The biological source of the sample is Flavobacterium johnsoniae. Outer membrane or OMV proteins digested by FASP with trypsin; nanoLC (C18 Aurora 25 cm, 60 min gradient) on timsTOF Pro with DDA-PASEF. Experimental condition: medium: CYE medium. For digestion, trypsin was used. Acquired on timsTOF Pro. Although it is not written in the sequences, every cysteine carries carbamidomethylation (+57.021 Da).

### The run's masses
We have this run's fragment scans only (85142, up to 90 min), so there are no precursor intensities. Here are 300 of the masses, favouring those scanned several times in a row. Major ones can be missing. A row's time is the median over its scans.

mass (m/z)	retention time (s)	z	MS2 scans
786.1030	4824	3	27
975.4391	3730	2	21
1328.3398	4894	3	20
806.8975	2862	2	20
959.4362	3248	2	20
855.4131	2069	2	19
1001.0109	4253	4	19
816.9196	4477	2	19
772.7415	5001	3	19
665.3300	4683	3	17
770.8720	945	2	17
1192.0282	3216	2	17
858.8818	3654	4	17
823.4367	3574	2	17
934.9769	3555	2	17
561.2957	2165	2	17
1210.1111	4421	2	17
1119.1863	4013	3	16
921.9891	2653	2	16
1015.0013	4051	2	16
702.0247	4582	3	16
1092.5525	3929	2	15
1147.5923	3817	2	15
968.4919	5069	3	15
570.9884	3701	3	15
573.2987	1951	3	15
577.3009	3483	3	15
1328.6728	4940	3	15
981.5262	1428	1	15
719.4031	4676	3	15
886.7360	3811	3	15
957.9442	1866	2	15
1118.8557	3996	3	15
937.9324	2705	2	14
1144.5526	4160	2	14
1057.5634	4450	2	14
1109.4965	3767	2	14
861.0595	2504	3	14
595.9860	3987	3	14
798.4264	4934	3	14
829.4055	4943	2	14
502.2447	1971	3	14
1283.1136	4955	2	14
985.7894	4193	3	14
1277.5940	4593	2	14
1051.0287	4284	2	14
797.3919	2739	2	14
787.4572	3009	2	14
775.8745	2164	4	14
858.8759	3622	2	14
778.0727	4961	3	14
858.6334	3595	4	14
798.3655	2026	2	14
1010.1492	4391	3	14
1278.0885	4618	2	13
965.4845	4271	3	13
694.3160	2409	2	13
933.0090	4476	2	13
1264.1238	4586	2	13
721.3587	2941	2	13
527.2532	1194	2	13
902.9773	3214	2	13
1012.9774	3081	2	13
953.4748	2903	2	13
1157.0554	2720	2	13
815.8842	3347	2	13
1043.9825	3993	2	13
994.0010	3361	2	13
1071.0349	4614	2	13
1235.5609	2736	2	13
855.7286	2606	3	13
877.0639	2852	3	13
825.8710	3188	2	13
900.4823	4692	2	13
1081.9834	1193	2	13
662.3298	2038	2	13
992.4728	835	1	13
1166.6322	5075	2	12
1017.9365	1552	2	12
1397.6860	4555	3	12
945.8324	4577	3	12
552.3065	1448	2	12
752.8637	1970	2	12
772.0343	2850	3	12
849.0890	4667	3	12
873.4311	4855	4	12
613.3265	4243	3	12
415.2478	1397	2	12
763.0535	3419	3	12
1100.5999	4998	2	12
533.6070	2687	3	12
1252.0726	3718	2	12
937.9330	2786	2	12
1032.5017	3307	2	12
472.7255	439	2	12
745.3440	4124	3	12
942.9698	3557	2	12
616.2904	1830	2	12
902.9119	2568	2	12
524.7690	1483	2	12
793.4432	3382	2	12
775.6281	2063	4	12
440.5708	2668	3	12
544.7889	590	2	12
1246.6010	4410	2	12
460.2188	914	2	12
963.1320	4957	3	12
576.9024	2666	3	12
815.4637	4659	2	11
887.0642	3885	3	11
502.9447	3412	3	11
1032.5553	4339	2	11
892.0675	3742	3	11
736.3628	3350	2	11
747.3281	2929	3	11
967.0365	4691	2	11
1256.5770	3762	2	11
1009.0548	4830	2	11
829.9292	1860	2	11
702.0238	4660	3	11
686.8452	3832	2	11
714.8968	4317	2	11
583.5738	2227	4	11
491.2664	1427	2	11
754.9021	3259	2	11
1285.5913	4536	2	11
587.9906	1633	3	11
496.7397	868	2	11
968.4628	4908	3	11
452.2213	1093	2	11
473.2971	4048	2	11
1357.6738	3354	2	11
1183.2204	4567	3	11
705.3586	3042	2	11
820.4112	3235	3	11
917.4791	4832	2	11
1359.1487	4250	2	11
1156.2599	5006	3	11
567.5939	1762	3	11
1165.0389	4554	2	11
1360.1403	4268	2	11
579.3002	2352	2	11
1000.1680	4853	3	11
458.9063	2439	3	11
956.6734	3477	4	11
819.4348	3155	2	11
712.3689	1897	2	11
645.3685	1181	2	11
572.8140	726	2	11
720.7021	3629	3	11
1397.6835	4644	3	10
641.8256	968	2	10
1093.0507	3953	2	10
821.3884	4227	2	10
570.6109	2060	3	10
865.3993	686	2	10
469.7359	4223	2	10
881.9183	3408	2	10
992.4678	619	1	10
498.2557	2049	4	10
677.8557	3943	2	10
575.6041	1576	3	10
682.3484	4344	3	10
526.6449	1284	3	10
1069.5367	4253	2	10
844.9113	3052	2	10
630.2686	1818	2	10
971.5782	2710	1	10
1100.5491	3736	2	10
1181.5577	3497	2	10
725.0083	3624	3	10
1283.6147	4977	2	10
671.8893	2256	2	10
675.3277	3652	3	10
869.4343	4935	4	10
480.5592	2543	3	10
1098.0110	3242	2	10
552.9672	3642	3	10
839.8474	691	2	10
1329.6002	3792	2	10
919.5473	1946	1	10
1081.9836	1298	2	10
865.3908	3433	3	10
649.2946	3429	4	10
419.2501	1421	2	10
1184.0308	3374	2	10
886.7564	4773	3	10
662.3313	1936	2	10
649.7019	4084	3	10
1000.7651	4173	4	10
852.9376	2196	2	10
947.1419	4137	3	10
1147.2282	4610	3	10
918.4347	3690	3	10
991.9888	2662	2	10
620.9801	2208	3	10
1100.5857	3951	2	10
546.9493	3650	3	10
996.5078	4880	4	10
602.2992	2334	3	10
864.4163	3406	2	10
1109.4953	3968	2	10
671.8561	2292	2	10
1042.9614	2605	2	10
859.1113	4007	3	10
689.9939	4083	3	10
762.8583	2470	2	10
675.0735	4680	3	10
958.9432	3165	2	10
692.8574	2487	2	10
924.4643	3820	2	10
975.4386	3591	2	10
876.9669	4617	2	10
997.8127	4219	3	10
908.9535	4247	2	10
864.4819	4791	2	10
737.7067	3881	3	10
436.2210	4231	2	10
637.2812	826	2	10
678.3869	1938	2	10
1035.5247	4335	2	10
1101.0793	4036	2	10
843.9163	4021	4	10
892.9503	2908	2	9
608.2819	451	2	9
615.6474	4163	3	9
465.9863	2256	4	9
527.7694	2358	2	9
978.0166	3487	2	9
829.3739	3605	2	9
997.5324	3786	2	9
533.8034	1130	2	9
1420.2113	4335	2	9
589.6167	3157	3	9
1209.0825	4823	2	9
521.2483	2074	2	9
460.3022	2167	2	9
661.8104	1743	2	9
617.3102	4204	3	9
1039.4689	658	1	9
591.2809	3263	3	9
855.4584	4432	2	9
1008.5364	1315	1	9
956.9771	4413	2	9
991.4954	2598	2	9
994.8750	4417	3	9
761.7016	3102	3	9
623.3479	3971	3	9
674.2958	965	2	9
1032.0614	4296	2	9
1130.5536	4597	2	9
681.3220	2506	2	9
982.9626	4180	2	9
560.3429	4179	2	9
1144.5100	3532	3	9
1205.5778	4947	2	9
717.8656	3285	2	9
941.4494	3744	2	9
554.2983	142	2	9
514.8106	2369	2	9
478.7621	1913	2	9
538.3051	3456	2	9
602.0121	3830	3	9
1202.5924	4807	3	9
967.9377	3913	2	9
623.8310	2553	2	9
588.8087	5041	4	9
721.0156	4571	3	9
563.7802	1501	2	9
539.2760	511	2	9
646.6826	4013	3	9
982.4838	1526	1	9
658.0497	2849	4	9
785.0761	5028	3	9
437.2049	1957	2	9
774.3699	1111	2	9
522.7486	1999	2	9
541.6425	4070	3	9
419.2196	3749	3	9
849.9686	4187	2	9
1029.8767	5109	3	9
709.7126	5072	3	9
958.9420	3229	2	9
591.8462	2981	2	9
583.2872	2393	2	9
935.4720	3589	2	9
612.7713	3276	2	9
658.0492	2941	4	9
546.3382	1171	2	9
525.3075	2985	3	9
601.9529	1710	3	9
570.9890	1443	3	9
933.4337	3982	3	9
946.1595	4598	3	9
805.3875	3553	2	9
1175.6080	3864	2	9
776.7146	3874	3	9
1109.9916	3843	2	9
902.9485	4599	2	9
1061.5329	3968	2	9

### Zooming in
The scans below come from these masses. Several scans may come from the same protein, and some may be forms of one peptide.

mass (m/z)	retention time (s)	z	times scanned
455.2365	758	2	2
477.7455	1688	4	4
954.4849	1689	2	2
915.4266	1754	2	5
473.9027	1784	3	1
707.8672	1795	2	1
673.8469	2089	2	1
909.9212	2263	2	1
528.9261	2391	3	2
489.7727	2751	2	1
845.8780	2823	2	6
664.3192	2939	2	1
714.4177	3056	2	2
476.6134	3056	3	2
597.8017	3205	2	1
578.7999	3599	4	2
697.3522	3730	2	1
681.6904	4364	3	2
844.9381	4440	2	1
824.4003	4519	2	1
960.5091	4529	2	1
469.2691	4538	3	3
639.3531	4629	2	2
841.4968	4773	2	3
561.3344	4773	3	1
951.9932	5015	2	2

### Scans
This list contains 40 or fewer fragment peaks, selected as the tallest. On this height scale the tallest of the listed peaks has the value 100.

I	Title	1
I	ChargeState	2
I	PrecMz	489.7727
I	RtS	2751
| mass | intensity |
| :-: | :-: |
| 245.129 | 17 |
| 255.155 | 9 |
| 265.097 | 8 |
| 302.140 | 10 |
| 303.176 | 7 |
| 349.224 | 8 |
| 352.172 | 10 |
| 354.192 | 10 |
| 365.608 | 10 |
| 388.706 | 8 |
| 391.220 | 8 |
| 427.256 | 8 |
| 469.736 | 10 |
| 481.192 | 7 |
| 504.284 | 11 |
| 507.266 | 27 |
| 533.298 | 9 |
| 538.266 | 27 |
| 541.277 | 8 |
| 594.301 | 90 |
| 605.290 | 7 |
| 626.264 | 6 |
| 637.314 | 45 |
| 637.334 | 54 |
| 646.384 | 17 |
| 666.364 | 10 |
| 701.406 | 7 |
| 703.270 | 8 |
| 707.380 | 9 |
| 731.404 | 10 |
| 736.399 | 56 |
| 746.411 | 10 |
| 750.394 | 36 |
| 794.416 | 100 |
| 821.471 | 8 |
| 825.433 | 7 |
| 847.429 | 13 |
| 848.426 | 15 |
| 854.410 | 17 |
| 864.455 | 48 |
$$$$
Peptide call: LASLSAFNR, very strong
Peaks accounted for: 354.192 y6 2+ | 388.706 y7-H2O 2+ | 507.266 y4 | 594.301 y5 | 707.380 y6 | 794.416 y7 | 847.429 y8-H2O | 848.426 y8-NH3

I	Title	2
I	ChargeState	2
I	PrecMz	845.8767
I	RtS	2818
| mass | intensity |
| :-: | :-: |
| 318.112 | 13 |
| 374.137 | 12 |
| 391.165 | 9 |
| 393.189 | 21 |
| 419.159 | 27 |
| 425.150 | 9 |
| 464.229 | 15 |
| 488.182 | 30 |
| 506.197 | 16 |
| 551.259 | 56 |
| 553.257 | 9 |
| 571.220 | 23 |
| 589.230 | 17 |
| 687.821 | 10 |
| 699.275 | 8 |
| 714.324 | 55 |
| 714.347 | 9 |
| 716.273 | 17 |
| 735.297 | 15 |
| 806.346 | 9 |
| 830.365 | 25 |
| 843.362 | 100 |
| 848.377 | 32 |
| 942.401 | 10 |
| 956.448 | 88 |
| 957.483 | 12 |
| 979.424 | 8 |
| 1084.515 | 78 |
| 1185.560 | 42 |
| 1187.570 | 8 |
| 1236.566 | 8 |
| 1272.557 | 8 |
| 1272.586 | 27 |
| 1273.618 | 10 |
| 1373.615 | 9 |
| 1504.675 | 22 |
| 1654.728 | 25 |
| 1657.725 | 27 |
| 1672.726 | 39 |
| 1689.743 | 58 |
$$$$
Peptide call: ADMTSTQIEYSAMSR, very strong
Peaks accounted for: 318.112 b3 | 391.165 a4 | 393.189 y3 | 419.159 b4 | 464.229 y4 | 488.182 b5-H2O | 506.197 b5 | 551.259 y5 | 589.230 b6-H2O | 714.324 y6 | 735.297 b7 | 830.365 b8-H2O | 843.362 y7 | 848.377 b8 | 956.448 y8 | 1084.515 y9 | 1185.560 y10 | 1272.586 y11 | 1504.675 y13

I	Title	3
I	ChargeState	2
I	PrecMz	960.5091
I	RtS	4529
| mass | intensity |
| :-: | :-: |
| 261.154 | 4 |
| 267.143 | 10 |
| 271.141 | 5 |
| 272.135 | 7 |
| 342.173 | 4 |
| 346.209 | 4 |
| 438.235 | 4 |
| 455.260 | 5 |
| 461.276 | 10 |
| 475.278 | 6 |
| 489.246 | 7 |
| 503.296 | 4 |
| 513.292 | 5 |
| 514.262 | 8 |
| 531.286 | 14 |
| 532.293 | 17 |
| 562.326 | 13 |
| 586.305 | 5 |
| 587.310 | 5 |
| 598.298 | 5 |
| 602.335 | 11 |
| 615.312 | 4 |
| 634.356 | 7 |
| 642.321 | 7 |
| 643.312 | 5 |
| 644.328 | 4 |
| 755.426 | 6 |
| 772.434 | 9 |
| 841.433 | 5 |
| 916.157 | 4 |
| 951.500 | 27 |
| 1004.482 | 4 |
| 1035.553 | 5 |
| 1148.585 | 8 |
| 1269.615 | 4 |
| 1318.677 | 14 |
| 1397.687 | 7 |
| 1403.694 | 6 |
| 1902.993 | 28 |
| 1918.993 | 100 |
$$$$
Peptide call: QAALFAGLSEEVAATTVNK, strong
Peaks accounted for: 261.154 y2 | 271.141 b3 | 461.276 y4 | 503.296 a5 | 514.262 b5-NH3 | 531.286 b5 | 562.326 y5 | 602.335 b6 | 642.321 b7-NH3 | 772.434 b8 | 951.500 parent-H2O 2+ | 1148.585 y11 | 1318.677 y13

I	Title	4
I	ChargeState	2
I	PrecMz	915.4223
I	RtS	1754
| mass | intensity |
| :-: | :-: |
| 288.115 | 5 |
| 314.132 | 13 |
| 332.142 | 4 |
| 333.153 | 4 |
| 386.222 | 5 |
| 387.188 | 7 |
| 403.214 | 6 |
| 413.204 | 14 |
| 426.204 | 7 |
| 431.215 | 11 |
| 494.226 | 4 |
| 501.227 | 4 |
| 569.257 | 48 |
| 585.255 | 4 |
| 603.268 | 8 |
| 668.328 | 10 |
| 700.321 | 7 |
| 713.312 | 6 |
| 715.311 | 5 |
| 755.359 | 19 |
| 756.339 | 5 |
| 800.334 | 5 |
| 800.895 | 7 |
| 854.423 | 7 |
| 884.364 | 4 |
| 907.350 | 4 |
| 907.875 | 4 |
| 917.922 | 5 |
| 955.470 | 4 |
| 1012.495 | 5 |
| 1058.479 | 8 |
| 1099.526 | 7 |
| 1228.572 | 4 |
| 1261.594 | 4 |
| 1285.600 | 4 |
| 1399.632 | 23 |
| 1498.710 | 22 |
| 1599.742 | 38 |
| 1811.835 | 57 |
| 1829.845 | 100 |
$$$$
Peptide call: TETVNGQ[Deamidated]SGTVSVGSDYK, strong or TETVN[Deamidated]GQSGTVSVGSDYK, very weak
Peaks accounted for under the best match: 314.132 b3-H2O | 332.142 b3 | 413.204 b4-H2O | 431.215 b4 | 494.226 y4-H2O | 569.257 y5 | 585.255 b6-NH3 | 668.328 y6 | 700.321 y14 2+ | 713.312 b7-H2O | 755.359 y7 | 800.334 b8-H2O | 854.423 y8 | 955.470 y9 | 1012.495 y10 | 1058.479 b11-NH3 | 1099.526 y11 | 1228.572 y12 | 1261.594 b13 | 1285.600 y13 | 1399.632 y14 | 1498.710 y15 | 1599.742 y16 | 1829.845 parent

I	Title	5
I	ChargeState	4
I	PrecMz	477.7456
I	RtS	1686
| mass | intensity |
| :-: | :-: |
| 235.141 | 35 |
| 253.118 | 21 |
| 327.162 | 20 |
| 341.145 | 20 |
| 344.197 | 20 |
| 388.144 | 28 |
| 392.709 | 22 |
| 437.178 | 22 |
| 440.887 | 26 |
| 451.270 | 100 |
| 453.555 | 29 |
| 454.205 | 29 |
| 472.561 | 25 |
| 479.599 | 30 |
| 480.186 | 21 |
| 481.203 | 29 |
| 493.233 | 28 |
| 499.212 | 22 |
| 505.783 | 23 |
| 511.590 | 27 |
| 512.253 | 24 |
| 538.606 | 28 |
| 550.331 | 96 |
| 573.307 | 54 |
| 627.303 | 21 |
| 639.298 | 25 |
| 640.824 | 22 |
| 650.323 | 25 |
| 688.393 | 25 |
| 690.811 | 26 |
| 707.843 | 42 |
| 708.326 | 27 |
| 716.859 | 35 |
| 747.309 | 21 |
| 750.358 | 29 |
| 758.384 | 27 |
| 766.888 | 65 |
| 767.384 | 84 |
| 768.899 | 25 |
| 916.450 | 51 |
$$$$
Peptide call: IYVTGNDKTNDHVIYR, strong
Peaks accounted for: 344.197 y5 2+ | 388.144 int. TGND | 392.709 y6-H2O 2+ | 451.270 y3 | 453.555 b12 3+ | 511.590 y13 3+ | 550.331 y4 | 573.307 y9 2+ | 707.843 y12-NH3 2+ | 766.888 y13 2+ | 767.384 y13 2+ isotope | 916.450 y7

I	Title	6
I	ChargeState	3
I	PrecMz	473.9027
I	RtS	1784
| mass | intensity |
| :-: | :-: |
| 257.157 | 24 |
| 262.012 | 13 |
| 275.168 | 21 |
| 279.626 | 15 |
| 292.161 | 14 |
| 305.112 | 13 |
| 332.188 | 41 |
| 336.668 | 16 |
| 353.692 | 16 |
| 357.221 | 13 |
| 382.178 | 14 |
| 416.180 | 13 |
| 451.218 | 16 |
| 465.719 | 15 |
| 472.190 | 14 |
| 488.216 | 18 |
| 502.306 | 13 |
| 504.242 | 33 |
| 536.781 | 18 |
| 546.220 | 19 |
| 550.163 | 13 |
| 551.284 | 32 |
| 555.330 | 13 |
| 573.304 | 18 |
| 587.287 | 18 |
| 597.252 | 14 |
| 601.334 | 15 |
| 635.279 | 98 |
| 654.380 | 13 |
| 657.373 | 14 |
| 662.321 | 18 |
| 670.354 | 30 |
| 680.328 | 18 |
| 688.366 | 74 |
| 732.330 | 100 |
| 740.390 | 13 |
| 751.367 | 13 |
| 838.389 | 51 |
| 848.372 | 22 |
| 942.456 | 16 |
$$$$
Peptide call: DAYKPLPMGDGQK, very strong
Peaks accounted for: 257.157 y2-H2O | 275.168 y2 | 279.626 b5-NH3 2+ | 332.188 y3 | 504.242 y5 | 635.279 y6 | 670.354 b6-H2O | 688.366 b6 | 732.330 y7 | 942.456 y9

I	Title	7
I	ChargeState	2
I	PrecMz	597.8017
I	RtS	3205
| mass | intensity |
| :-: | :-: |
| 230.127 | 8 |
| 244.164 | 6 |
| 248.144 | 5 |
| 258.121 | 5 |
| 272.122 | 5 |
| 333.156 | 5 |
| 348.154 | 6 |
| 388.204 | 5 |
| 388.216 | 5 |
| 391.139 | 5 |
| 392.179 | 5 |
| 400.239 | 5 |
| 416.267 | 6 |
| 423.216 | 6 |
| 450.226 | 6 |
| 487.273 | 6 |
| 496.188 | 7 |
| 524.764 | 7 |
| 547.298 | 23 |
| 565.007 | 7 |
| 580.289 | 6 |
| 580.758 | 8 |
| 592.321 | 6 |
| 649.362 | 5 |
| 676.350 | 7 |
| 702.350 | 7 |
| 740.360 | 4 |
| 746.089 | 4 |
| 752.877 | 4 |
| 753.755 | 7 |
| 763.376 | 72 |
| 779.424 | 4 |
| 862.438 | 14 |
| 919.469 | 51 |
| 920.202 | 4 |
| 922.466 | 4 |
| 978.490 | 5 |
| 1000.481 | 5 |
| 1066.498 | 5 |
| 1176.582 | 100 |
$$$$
Peptide call: QFGVSEMQIR, very strong
Peaks accounted for: 248.144 a2 | 258.121 b2-H2O | 333.156 b3 | 416.267 y3 | 423.216 y7-NH3 2+ | 524.764 y9-H2O 2+ | 547.298 y4 | 676.350 y5 | 763.376 y6 | 862.438 y7 | 919.469 y8

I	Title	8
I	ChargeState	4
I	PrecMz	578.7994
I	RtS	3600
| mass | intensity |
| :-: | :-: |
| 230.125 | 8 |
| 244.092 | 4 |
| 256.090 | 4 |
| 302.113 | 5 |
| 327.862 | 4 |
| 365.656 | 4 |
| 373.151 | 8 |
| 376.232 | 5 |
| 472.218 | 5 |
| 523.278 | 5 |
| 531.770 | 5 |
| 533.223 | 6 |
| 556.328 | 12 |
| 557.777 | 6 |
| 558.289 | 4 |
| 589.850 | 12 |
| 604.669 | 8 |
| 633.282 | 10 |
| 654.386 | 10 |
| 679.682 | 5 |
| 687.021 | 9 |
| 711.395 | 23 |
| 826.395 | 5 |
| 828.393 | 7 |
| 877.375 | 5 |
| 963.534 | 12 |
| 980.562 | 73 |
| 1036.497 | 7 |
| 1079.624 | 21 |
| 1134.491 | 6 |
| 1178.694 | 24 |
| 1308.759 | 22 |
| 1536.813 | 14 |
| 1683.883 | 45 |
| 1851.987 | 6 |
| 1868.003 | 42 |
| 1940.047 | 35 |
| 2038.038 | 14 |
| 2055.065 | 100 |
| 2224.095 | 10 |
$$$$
Peptide call: AWDAGKFDNEVVPVEVPQRR, very strong
Peaks accounted for: 230.125 a2 | 244.092 int. NE | 302.113 int. WD | 373.151 b3 | 556.328 y4 | 589.850 y10 2+ | 604.669 y15 3+ | 654.386 y11 2+ | 711.395 y12 2+ | 963.534 y8-NH3 | 980.562 y8 | 1079.624 y9 | 1134.491 b10 | 1178.694 y10 | 1536.813 y13 | 1683.883 y14 | 1851.987 y16-NH3 | 1940.047 y17 | 2038.038 y18-NH3 | 2055.065 y18 | 2224.095 y19-NH3

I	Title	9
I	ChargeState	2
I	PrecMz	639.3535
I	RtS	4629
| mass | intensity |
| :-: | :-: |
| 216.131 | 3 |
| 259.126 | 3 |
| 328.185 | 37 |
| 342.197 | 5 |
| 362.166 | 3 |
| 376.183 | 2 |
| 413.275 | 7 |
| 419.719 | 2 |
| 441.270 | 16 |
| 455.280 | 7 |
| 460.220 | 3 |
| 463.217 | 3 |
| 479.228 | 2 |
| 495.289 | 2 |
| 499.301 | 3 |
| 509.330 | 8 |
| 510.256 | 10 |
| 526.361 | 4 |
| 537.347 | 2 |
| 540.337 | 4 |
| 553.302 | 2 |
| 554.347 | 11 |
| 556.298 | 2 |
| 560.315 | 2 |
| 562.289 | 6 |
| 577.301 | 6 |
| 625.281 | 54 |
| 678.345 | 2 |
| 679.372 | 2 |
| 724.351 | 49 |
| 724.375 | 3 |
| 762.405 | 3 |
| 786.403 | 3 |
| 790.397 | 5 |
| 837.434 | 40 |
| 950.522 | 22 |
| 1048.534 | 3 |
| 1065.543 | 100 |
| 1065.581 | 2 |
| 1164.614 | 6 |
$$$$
Peptide call: LVDLLVDFSKE, very strong
Peaks accounted for: 259.126 y2-NH3 | 328.185 b3 | 413.275 a4 | 441.270 b4 | 510.256 y4 | 625.281 y5 | 724.351 y6 | 837.434 y7 | 950.522 y8 | 1065.543 y9 | 1164.614 y10

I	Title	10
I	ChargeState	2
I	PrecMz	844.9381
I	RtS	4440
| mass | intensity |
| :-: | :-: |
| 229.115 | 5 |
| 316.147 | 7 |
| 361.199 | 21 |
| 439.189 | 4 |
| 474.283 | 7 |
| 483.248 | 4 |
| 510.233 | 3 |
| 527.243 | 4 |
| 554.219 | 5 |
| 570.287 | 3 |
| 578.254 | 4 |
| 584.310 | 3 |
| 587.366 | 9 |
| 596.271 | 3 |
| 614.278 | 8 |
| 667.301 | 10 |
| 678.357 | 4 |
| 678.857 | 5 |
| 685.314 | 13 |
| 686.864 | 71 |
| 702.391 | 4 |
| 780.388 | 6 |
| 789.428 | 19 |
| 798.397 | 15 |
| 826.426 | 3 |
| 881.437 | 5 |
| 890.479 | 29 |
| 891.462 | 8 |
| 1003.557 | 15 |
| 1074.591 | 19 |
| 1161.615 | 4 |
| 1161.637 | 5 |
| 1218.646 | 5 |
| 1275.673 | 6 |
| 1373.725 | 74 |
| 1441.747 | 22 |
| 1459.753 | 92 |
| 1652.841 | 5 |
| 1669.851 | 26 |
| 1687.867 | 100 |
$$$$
Peptide call: unidentified
Some peaks fit a peptide that may have been co-isolated: IDSPGGSALTSDLIWR/2 at m/z 844.44, with 361.199 y2 | 474.283 y3 | 527.243 b6 | 587.366 y4 | 614.278 b7 | 685.314 b8 | 702.391 y5 | 789.428 y6 | 798.397 b9 | 890.479 y7 | 1003.557 y8 | 1074.591 y9 | 1218.646 y11 | 1275.673 y12 | 1459.753 y14

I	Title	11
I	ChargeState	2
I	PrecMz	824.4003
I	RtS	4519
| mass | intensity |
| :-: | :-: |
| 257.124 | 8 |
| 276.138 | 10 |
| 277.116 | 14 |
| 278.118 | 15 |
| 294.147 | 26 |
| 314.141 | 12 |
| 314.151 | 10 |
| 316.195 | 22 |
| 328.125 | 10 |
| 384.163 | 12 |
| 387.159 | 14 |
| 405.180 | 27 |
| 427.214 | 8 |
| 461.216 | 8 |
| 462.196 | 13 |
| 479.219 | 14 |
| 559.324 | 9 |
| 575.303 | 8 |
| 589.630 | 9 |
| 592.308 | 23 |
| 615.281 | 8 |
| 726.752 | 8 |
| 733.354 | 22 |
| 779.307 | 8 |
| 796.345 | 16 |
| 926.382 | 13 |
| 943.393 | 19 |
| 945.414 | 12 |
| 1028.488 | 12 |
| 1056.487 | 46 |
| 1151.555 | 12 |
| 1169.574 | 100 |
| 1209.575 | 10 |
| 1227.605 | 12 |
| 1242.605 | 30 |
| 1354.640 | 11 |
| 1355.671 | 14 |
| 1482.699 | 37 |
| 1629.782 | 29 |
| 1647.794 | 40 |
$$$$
Peptide call: ANGWETHFIIGQQF, strong
Peaks accounted for: 257.124 int. QQ | 277.116 y2-NH3 | 294.147 y2 | 405.180 y3-NH3 | 461.216 y4-H2O | 462.196 y4-NH3 | 479.219 y4 | 592.308 y5 | 733.354 b13-NH3 2+ | 779.307 b7-NH3 | 796.345 b7 | 926.382 b8-NH3 | 943.393 b8 | 1028.488 a9 | 1056.487 b9 | 1151.555 b10-H2O | 1169.574 b10 | 1209.575 b11-NH3 | 1354.640 b12 | 1482.699 b13 | 1647.794 parent

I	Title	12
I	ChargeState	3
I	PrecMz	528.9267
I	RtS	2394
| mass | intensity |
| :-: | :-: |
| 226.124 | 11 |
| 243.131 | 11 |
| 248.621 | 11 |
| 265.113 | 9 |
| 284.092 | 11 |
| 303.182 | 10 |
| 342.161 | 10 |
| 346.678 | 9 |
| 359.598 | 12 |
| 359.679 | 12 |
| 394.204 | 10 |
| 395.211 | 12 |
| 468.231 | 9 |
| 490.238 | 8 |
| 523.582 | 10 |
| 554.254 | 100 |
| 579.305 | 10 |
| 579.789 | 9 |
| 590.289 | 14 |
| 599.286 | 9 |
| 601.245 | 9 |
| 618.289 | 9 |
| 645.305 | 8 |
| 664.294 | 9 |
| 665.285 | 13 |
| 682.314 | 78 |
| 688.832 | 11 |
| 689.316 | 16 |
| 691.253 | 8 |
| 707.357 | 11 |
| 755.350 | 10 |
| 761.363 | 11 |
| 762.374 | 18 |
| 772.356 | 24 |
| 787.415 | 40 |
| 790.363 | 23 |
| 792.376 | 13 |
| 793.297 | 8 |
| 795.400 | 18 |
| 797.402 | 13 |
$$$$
Peptide call: EKQDAFAIQSYER, strong
Peaks accounted for: 554.254 y4 | 664.294 y5-H2O | 665.285 y5-NH3 | 682.314 y5 | 762.374 a7 | 772.356 b7-H2O | 790.363 b7 | 795.400 y6

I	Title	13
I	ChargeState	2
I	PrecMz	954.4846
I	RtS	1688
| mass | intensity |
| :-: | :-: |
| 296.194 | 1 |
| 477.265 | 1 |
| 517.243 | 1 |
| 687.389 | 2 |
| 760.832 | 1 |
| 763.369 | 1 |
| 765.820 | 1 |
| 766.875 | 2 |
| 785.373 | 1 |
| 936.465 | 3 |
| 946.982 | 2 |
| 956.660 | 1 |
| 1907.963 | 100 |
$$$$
Peptide call: IYVTGNDKTNDHVIYR, strong
Peaks accounted for: 477.265 b4 | 687.389 y5 | 763.369 b7 | 766.875 y13 2+ | 1907.963 parent

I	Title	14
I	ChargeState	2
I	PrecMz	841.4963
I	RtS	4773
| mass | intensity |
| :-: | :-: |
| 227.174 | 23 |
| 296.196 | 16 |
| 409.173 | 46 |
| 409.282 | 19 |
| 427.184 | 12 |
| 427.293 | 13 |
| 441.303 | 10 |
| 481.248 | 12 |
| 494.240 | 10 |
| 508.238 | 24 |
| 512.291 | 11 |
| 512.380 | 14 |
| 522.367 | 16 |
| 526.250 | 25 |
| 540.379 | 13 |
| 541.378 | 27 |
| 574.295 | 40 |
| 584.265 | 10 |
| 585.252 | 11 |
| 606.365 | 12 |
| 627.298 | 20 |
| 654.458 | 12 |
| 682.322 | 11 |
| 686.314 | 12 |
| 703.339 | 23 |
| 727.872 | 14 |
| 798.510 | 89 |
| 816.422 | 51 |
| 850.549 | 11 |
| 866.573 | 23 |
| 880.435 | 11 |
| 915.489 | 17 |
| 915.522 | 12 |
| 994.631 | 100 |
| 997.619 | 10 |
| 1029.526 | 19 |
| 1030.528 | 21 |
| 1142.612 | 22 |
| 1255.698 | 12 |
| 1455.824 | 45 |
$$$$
Peptide call: IIVTLLNVLEQNNAK, very strong
Peaks accounted for: 227.174 b2 | 409.282 b4-H2O | 427.293 b4 | 512.380 a5 | 522.367 b5-H2O | 540.379 b5 | 574.295 y5 | 686.314 y6-NH3 | 703.339 y6 | 816.422 y7 | 866.573 b8 | 915.489 y8 | 1029.526 y9 | 1030.528 y9 isotope | 1142.612 y10 | 1255.698 y11 | 1455.824 y13

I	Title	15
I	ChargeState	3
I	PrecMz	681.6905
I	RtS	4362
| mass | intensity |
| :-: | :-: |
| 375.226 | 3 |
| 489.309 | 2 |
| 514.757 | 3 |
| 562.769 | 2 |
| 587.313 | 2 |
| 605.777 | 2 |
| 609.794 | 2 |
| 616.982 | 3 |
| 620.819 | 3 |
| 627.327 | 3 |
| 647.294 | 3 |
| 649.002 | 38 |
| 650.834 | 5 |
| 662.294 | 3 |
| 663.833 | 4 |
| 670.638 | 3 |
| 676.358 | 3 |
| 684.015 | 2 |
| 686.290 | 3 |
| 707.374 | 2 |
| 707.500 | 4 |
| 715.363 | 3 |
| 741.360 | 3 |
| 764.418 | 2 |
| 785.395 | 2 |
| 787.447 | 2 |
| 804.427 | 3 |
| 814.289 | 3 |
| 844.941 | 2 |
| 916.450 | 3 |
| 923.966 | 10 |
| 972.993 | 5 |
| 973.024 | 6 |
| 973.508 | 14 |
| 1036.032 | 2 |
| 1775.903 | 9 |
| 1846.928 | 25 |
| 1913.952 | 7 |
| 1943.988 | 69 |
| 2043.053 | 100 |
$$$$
Peptide call: VPASFLQEHDNAVFILDK, strong
Peaks accounted for: 375.226 y3 | 562.769 b10 2+ | 650.834 y11 2+ | 844.941 y14 2+ | 923.966 y16 2+ | 1775.903 y15 | 1846.928 y16 | 1943.988 y17 | 2043.053 parent

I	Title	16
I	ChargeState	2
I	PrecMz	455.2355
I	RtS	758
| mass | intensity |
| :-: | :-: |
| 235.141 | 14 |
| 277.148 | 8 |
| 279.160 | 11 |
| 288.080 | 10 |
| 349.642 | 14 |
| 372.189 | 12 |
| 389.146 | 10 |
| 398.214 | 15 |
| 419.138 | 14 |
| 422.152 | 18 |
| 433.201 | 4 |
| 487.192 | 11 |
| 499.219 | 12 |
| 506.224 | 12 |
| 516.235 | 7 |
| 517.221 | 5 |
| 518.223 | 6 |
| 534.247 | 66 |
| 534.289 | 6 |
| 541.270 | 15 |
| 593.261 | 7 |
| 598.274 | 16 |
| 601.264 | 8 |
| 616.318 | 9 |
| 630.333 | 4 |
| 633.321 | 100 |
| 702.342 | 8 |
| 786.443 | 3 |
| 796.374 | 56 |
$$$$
Peptide call: IYVTGNDK, very strong
Peaks accounted for: 277.148 b2 | 433.201 y4 | 516.235 y5-H2O | 517.221 y5-NH3 | 534.247 y5 | 534.289 b5 | 633.321 y6 | 796.374 y7

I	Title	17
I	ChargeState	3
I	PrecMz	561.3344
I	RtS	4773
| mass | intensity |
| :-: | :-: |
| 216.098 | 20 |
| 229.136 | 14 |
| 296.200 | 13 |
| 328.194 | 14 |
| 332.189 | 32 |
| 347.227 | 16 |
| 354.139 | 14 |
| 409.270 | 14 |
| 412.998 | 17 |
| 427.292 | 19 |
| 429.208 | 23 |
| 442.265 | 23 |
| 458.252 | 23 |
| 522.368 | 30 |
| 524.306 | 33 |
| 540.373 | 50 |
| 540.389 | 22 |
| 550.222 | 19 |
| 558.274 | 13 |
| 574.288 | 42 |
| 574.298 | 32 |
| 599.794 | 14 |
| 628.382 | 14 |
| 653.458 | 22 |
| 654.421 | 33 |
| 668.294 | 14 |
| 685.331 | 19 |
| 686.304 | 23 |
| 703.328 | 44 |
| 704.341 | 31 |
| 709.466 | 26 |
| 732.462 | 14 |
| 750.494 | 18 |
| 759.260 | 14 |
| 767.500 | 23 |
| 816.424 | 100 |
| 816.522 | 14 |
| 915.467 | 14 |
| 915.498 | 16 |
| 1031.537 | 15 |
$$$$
The same neutral mass as scan 14, at another charge and at about the same time. Shared peaks include that scan's b4, b5, y5, y6, y7 and y8.
Peptide call: IIVTLLNVLEQNNAK, very strong
Peaks accounted for: 332.189 y3 | 427.292 b4 | 429.208 y4-NH3 | 442.265 int. TLLN | 458.252 y8 2+ | 522.368 b5-H2O | 540.373 b5 | 574.298 y5 | 653.458 b6 | 685.331 y6-H2O | 686.304 y6-NH3 | 703.328 y6 | 767.500 b7 | 816.424 y7 | 915.498 y8

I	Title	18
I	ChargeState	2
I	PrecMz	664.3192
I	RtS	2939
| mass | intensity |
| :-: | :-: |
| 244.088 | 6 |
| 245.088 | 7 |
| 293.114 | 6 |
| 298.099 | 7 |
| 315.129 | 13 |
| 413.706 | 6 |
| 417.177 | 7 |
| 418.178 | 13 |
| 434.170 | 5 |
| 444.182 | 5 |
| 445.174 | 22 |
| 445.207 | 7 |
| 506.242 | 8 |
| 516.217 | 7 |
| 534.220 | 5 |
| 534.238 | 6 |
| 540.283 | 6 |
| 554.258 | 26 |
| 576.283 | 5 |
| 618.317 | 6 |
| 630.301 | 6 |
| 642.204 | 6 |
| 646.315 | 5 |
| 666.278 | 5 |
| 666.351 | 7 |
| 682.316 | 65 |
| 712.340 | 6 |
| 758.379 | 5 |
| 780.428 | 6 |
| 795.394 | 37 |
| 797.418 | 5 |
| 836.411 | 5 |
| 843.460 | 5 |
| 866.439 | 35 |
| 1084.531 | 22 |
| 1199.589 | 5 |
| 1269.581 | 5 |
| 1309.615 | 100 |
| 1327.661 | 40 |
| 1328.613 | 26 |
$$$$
Relative to scan 12, this peptide measures about 257.13 Da lighter. Recurring here: scan 12's y4, y5 and y6.
Peptide call: QDAFAIQSYER, very strong
Peaks accounted for: 293.114 int. YE | 298.099 b3-NH3 | 315.129 b3 | 444.182 b4-H2O | 445.174 b4-NH3 | 516.217 b5-NH3 | 554.258 y4 | 646.315 b6 | 682.316 y5 | 795.394 y6 | 866.439 y7 | 1084.531 y9 | 1199.589 y10

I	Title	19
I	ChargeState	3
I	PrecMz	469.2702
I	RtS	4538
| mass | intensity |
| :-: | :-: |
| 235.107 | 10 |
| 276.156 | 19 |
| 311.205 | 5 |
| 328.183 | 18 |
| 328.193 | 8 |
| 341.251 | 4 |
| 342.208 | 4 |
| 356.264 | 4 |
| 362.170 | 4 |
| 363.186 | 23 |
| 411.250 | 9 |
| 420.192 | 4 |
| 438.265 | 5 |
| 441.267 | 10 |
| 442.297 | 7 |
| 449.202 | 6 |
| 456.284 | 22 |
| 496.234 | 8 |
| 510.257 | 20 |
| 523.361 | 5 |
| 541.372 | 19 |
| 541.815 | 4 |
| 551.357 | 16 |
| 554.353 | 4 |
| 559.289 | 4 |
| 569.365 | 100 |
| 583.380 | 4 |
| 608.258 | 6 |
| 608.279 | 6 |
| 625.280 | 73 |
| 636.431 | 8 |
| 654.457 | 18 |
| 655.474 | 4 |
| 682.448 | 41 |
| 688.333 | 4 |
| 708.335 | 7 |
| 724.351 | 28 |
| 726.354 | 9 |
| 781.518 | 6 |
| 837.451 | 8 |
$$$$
Compared with scan 9, the neutral mass is about 128.10 Da heavier. The peaks in common include scan 9's y4, y5, y6 and y7. Shifted by that mass: that scan's b3 to 456.284 (b4 here), b4 to 569.365 (b5 here).
Peptide call: KLVDLLVDFSKE, very strong
Peaks accounted for: 235.107 int. FS | 276.156 y2 | 341.251 b3 | 362.170 int. VDF | 363.186 y3 | 438.265 b4-H2O | 441.267 int. LVDL | 449.202 int. VDFS | 456.284 b4 | 510.257 y4 | 541.372 a5 | 551.357 b5-H2O | 569.365 b5 | 608.258 y5-NH3 | 625.280 y5 | 654.457 a6 | 682.448 b6 | 724.351 y6 | 781.518 b7 | 837.451 y7

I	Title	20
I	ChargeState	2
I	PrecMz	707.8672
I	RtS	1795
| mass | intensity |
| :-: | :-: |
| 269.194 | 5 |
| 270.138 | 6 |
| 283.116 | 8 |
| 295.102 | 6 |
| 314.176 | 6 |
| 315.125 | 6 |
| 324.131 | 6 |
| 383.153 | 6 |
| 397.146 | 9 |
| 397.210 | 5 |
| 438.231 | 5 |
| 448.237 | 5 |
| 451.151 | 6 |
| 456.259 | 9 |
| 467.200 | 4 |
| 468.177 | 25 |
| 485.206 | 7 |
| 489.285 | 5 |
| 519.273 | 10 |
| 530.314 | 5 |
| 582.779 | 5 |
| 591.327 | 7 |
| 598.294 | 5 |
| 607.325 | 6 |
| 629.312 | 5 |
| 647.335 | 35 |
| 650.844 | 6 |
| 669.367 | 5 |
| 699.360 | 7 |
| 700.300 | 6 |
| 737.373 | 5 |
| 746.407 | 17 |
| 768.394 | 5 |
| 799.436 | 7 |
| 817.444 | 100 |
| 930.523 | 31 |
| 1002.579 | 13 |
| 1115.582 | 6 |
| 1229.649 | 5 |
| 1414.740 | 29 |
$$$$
Peptide call: NAGGNAIAVQADVSK, very strong
Peaks accounted for: 397.146 b5-NH3 | 448.237 y4 | 467.200 b6-H2O | 468.177 b6-NH3 | 485.206 b6 | 519.273 y5 | 598.294 b7 | 647.335 y6 | 650.844 y14 2+ | 699.360 parent-NH3 2+ | 746.407 y7 | 768.394 b9 | 799.436 y8-H2O | 817.444 y8 | 930.523 y9 | 1229.649 y13

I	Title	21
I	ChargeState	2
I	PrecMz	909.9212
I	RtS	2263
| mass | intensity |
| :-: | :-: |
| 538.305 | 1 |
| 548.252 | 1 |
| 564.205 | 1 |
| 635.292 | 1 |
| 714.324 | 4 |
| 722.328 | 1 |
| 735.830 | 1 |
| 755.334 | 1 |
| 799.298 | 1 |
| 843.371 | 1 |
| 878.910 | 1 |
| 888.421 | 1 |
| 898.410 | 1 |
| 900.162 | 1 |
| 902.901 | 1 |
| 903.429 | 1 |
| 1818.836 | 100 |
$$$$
Peptide call: KADMTSTQIEYSAMSR, weak
Peaks accounted for: 714.324 y6 | 843.371 y7 | 1818.836 parent

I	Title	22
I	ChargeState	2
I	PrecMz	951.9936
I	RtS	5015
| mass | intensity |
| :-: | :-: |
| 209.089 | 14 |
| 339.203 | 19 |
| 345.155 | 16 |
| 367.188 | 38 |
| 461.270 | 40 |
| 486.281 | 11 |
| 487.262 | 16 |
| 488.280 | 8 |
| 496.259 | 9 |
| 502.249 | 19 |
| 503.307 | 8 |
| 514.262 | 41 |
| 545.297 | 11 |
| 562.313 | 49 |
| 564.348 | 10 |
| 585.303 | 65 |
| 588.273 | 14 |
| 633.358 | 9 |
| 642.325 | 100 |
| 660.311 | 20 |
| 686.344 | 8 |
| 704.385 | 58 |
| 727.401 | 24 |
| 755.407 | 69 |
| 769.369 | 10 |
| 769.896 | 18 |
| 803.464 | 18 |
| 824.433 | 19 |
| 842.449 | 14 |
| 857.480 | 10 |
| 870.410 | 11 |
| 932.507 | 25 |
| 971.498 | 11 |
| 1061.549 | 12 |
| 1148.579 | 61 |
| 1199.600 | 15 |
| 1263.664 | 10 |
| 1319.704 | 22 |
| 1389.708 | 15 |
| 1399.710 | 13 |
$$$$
Compared with scan 3, this peptide measures about 17.03 Da lighter. The peaks in common include that scan's y4, y5 and y11. Shifted by that mass: scan 3's b5 to 514.262, b6 to 585.303, b8 to 755.407.
Peptide call: [Gln->pyro-Glu]-QAALFAGLSEEVAATTVNK, very strong
Peaks accounted for: 461.270 y4 | 496.259 b5-H2O | 514.262 b5 | 545.297 y5-NH3 | 562.313 y5 | 585.303 b6 | 633.358 y6 | 642.325 b7 | 704.385 y7 | 755.407 b8 | 803.464 y8 | 824.433 b9-H2O | 842.449 b9 | 932.507 y9 | 971.498 b10 | 1061.549 y10 | 1148.579 y11 | 1199.600 b12 | 1389.708 y14

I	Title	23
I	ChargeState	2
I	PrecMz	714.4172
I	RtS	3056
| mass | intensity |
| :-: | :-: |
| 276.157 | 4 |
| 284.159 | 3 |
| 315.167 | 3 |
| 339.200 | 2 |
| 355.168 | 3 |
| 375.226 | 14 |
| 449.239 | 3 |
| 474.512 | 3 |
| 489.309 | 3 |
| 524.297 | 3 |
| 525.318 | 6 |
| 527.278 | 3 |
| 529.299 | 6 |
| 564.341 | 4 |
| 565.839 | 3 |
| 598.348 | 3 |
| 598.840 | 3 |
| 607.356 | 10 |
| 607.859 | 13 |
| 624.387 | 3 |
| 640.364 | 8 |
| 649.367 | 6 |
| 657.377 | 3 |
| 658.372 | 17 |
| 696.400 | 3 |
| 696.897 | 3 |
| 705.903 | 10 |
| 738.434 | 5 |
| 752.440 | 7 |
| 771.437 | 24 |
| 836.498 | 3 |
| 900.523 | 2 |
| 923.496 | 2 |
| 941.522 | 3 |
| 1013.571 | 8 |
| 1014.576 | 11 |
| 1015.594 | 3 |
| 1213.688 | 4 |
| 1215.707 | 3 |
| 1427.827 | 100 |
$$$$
Peptide call: LTSINKPWLVEK, very strong
Peaks accounted for: 276.157 y2 | 284.159 b3-H2O | 315.167 int. SIN | 375.226 y3 | 525.318 int. KPWL | 529.299 b5 | 598.348 y10-H2O 2+ | 598.840 y10-NH3 2+ | 607.356 y10 2+ | 607.859 y10 2+ isotope | 640.364 b6-NH3 | 649.367 y11-NH3 2+ | 705.903 parent-NH3 2+ | 771.437 y6 | 923.496 b8-NH3 | 1013.571 y8 | 1213.688 y10 | 1427.827 parent

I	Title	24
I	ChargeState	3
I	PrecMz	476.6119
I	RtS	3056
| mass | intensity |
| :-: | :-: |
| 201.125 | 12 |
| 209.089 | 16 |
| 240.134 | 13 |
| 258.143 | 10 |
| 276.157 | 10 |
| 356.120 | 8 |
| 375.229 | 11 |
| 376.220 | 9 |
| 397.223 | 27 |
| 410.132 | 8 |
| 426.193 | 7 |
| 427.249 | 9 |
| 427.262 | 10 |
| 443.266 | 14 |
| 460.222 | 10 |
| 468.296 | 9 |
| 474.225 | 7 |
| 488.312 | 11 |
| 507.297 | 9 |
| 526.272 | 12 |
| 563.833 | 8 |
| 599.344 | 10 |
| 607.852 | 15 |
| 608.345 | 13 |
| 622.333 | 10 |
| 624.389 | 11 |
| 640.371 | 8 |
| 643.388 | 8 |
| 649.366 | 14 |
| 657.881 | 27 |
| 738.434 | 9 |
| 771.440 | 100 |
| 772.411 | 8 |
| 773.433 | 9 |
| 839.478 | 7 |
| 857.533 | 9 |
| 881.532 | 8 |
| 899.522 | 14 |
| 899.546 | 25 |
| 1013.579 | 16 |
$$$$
Same neutral mass as scan 23, in a different charge state and at about the same time. The peaks in common include that scan's y2, y3, y6 and y8.
Peptide call: LTSINKPWLVEK, very strong
Peaks accounted for: 201.125 int. SI | 258.143 y2-H2O | 276.157 y2 | 375.229 y3 | 397.223 int. PWL | 443.266 int. SINK | 488.312 y4 | 507.297 y8 2+ | 563.833 y9 2+ | 640.371 b6-NH3 | 649.366 y11-NH3 2+ | 657.881 y11 2+ | 771.440 y6 | 881.532 y7-H2O | 899.546 y7 | 1013.579 y8

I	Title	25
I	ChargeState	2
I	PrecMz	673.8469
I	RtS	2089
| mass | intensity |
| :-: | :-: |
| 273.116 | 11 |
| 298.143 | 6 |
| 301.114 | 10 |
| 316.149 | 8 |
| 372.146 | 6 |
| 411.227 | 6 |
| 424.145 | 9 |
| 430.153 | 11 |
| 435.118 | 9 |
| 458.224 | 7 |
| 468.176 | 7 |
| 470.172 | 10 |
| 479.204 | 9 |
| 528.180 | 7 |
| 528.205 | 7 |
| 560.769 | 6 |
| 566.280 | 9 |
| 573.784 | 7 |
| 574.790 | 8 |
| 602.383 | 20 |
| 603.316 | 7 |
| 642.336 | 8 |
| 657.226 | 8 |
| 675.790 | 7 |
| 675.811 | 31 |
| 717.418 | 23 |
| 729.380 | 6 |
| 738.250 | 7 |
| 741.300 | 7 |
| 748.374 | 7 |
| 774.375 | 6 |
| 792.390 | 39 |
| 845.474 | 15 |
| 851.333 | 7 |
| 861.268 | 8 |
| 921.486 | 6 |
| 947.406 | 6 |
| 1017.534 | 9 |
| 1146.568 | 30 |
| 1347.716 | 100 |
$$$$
Peptide call: SIEGDQDQTLIK, strong
Peaks accounted for: 301.114 int. GDQ | 458.224 int. DQTL | 573.784 y10 2+ | 602.383 y5 | 717.418 y6 | 845.474 y7 | 1017.534 y9 | 1146.568 y10

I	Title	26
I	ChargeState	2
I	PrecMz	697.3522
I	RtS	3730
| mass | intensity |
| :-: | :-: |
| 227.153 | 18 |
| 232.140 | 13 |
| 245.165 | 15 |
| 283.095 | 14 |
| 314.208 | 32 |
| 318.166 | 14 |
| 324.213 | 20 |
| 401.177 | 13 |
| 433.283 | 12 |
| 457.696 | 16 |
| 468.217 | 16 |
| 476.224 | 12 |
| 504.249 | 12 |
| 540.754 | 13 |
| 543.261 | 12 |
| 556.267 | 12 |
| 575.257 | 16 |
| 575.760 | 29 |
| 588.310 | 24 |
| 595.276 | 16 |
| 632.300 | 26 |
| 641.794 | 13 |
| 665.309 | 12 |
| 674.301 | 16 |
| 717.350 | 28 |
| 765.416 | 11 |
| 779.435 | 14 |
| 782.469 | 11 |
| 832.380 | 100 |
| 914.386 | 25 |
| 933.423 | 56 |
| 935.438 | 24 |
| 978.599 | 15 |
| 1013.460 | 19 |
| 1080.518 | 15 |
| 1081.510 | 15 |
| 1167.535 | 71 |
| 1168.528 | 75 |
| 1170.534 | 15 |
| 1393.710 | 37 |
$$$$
Peptide call: LISFTDEIENGR, very strong
Peaks accounted for: 232.140 y2 | 314.208 b3 | 540.754 y9 2+ | 575.257 y10-H2O 2+ | 575.760 y10-NH3 2+ | 588.310 y5 | 632.300 y11-NH3 2+ | 717.350 y6 | 832.380 y7 | 933.423 y8 | 1167.535 y10 | 1168.528 y10 isotope

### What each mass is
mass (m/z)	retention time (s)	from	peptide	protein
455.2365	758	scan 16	IYVTGNDK	Surface antigen (D15) (A5FJ90)
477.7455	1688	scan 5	IYVTGNDKTNDHVIYR	Surface antigen (D15) (A5FJ90)
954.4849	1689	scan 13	IYVTGNDKTNDHVIYR	Surface antigen (D15) (A5FJ90)
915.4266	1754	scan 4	TETVNGQ[Deamidated]SGTVSVGSDYK (site uncertain)	Surface antigen (D15) (A5FJ90)
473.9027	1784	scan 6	DAYKPLPMGDGQK	Surface antigen (D15) (A5FJ90)
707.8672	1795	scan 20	NAGGNAIAVQADVSK	Short-chain dehydrogenase/reductase SDR (A5FBG6)
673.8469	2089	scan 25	SIEGDQDQTLIK	AAA ATPase, central domain protein (A5FGK6)
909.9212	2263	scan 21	KADMTSTQIEYSAMSR (uncertain)	Lipoprotein (A0A1M5H9Y4), if the peptide is right
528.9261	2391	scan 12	EKQDAFAIQSYER	acetyl-CoA C-acetyltransferase (A5FB08)
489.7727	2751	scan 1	LASLSAFNR	Short-chain dehydrogenase/reductase SDR (A5FBG6)
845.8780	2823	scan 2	ADMTSTQIEYSAMSR	Lipoprotein (A0A1M5H9Y4)
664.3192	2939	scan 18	QDAFAIQSYER	acetyl-CoA C-acetyltransferase (A5FB08)
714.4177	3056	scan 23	LTSINKPWLVEK	Glucosamine-6-phosphate deaminase (A5FHB8)
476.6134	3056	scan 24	LTSINKPWLVEK	Glucosamine-6-phosphate deaminase (A5FHB8)
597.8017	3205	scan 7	QFGVSEMQIR	HNH endonuclease (A0A1M5IQ62)
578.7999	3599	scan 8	AWDAGKFDNEVVPVEVPQRR	acetyl-CoA C-acetyltransferase (A5FB08)
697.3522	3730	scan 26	LISFTDEIENGR	HNH endonuclease (A0A1M5IQ62)
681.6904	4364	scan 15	VPASFLQEHDNAVFILDK	Glucosamine-6-phosphate deaminase (A5FHB8)
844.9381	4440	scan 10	unassigned	-
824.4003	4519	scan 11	ANGWETHFIIGQQF	Surface antigen (D15) (A5FJ90)
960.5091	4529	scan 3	QAALFAGLSEEVAATTVNK	acetyl-CoA C-acetyltransferase (A5FB08)
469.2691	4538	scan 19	KLVDLLVDFSKE	Lipoprotein (A0A1M5H9Y4)
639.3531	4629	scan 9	LVDLLVDFSKE	Lipoprotein (A0A1M5H9Y4)
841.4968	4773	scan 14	IIVTLLNVLEQNNAK	acetyl-CoA C-acetyltransferase (A5FB08)
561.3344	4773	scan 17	IIVTLLNVLEQNNAK	acetyl-CoA C-acetyltransferase (A5FB08)
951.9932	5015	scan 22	[Gln->pyro-Glu]-QAALFAGLSEEVAATTVNK	acetyl-CoA C-acetyltransferase (A5FB08)

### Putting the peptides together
- Scans 1 and 20: 2 peptides of Short-chain dehydrogenase/reductase SDR (Fjoh_4444, A5FBG6). These scans cover residues 53-67 and 204-212 of its 246 residues.
- Scans 2, 9 and 19: 3 peptides of Lipoprotein (SAMN05444388_101765, A0A1M5H9Y4). These scans cover residues 23-37 and 130-141 of its 141 residues. Scan 21 may belong here too.
- Scans 3, 8, 12, 14, 17, 18 and 22: 5 peptides of acetyl-CoA C-acetyltransferase (Fjoh_4612, A5FB08). These scans cover residues 69-87, 173-185, 189-208 and 357-371 of its 392 residues.
- Scans 4, 5, 6, 11, 13 and 16: 5 peptides of Surface antigen (D15) (Fjoh_1690, A5FJ90). These scans cover residues 377-392, 484-496, 680-697 and 887-900 of its 900 residues.
- Scans 7 and 26: 2 peptides of HNH endonuclease (SAMN05444388_102204, A0A1M5IQ62). These scans cover residues 33-44 and 172-181 of its 194 residues.
- Scans 15, 23 and 24: 2 peptides of Glucosamine-6-phosphate deaminase (Fjoh_2381, A5FHB8). These scans cover residues 242-259 and 265-276 of its 642 residues.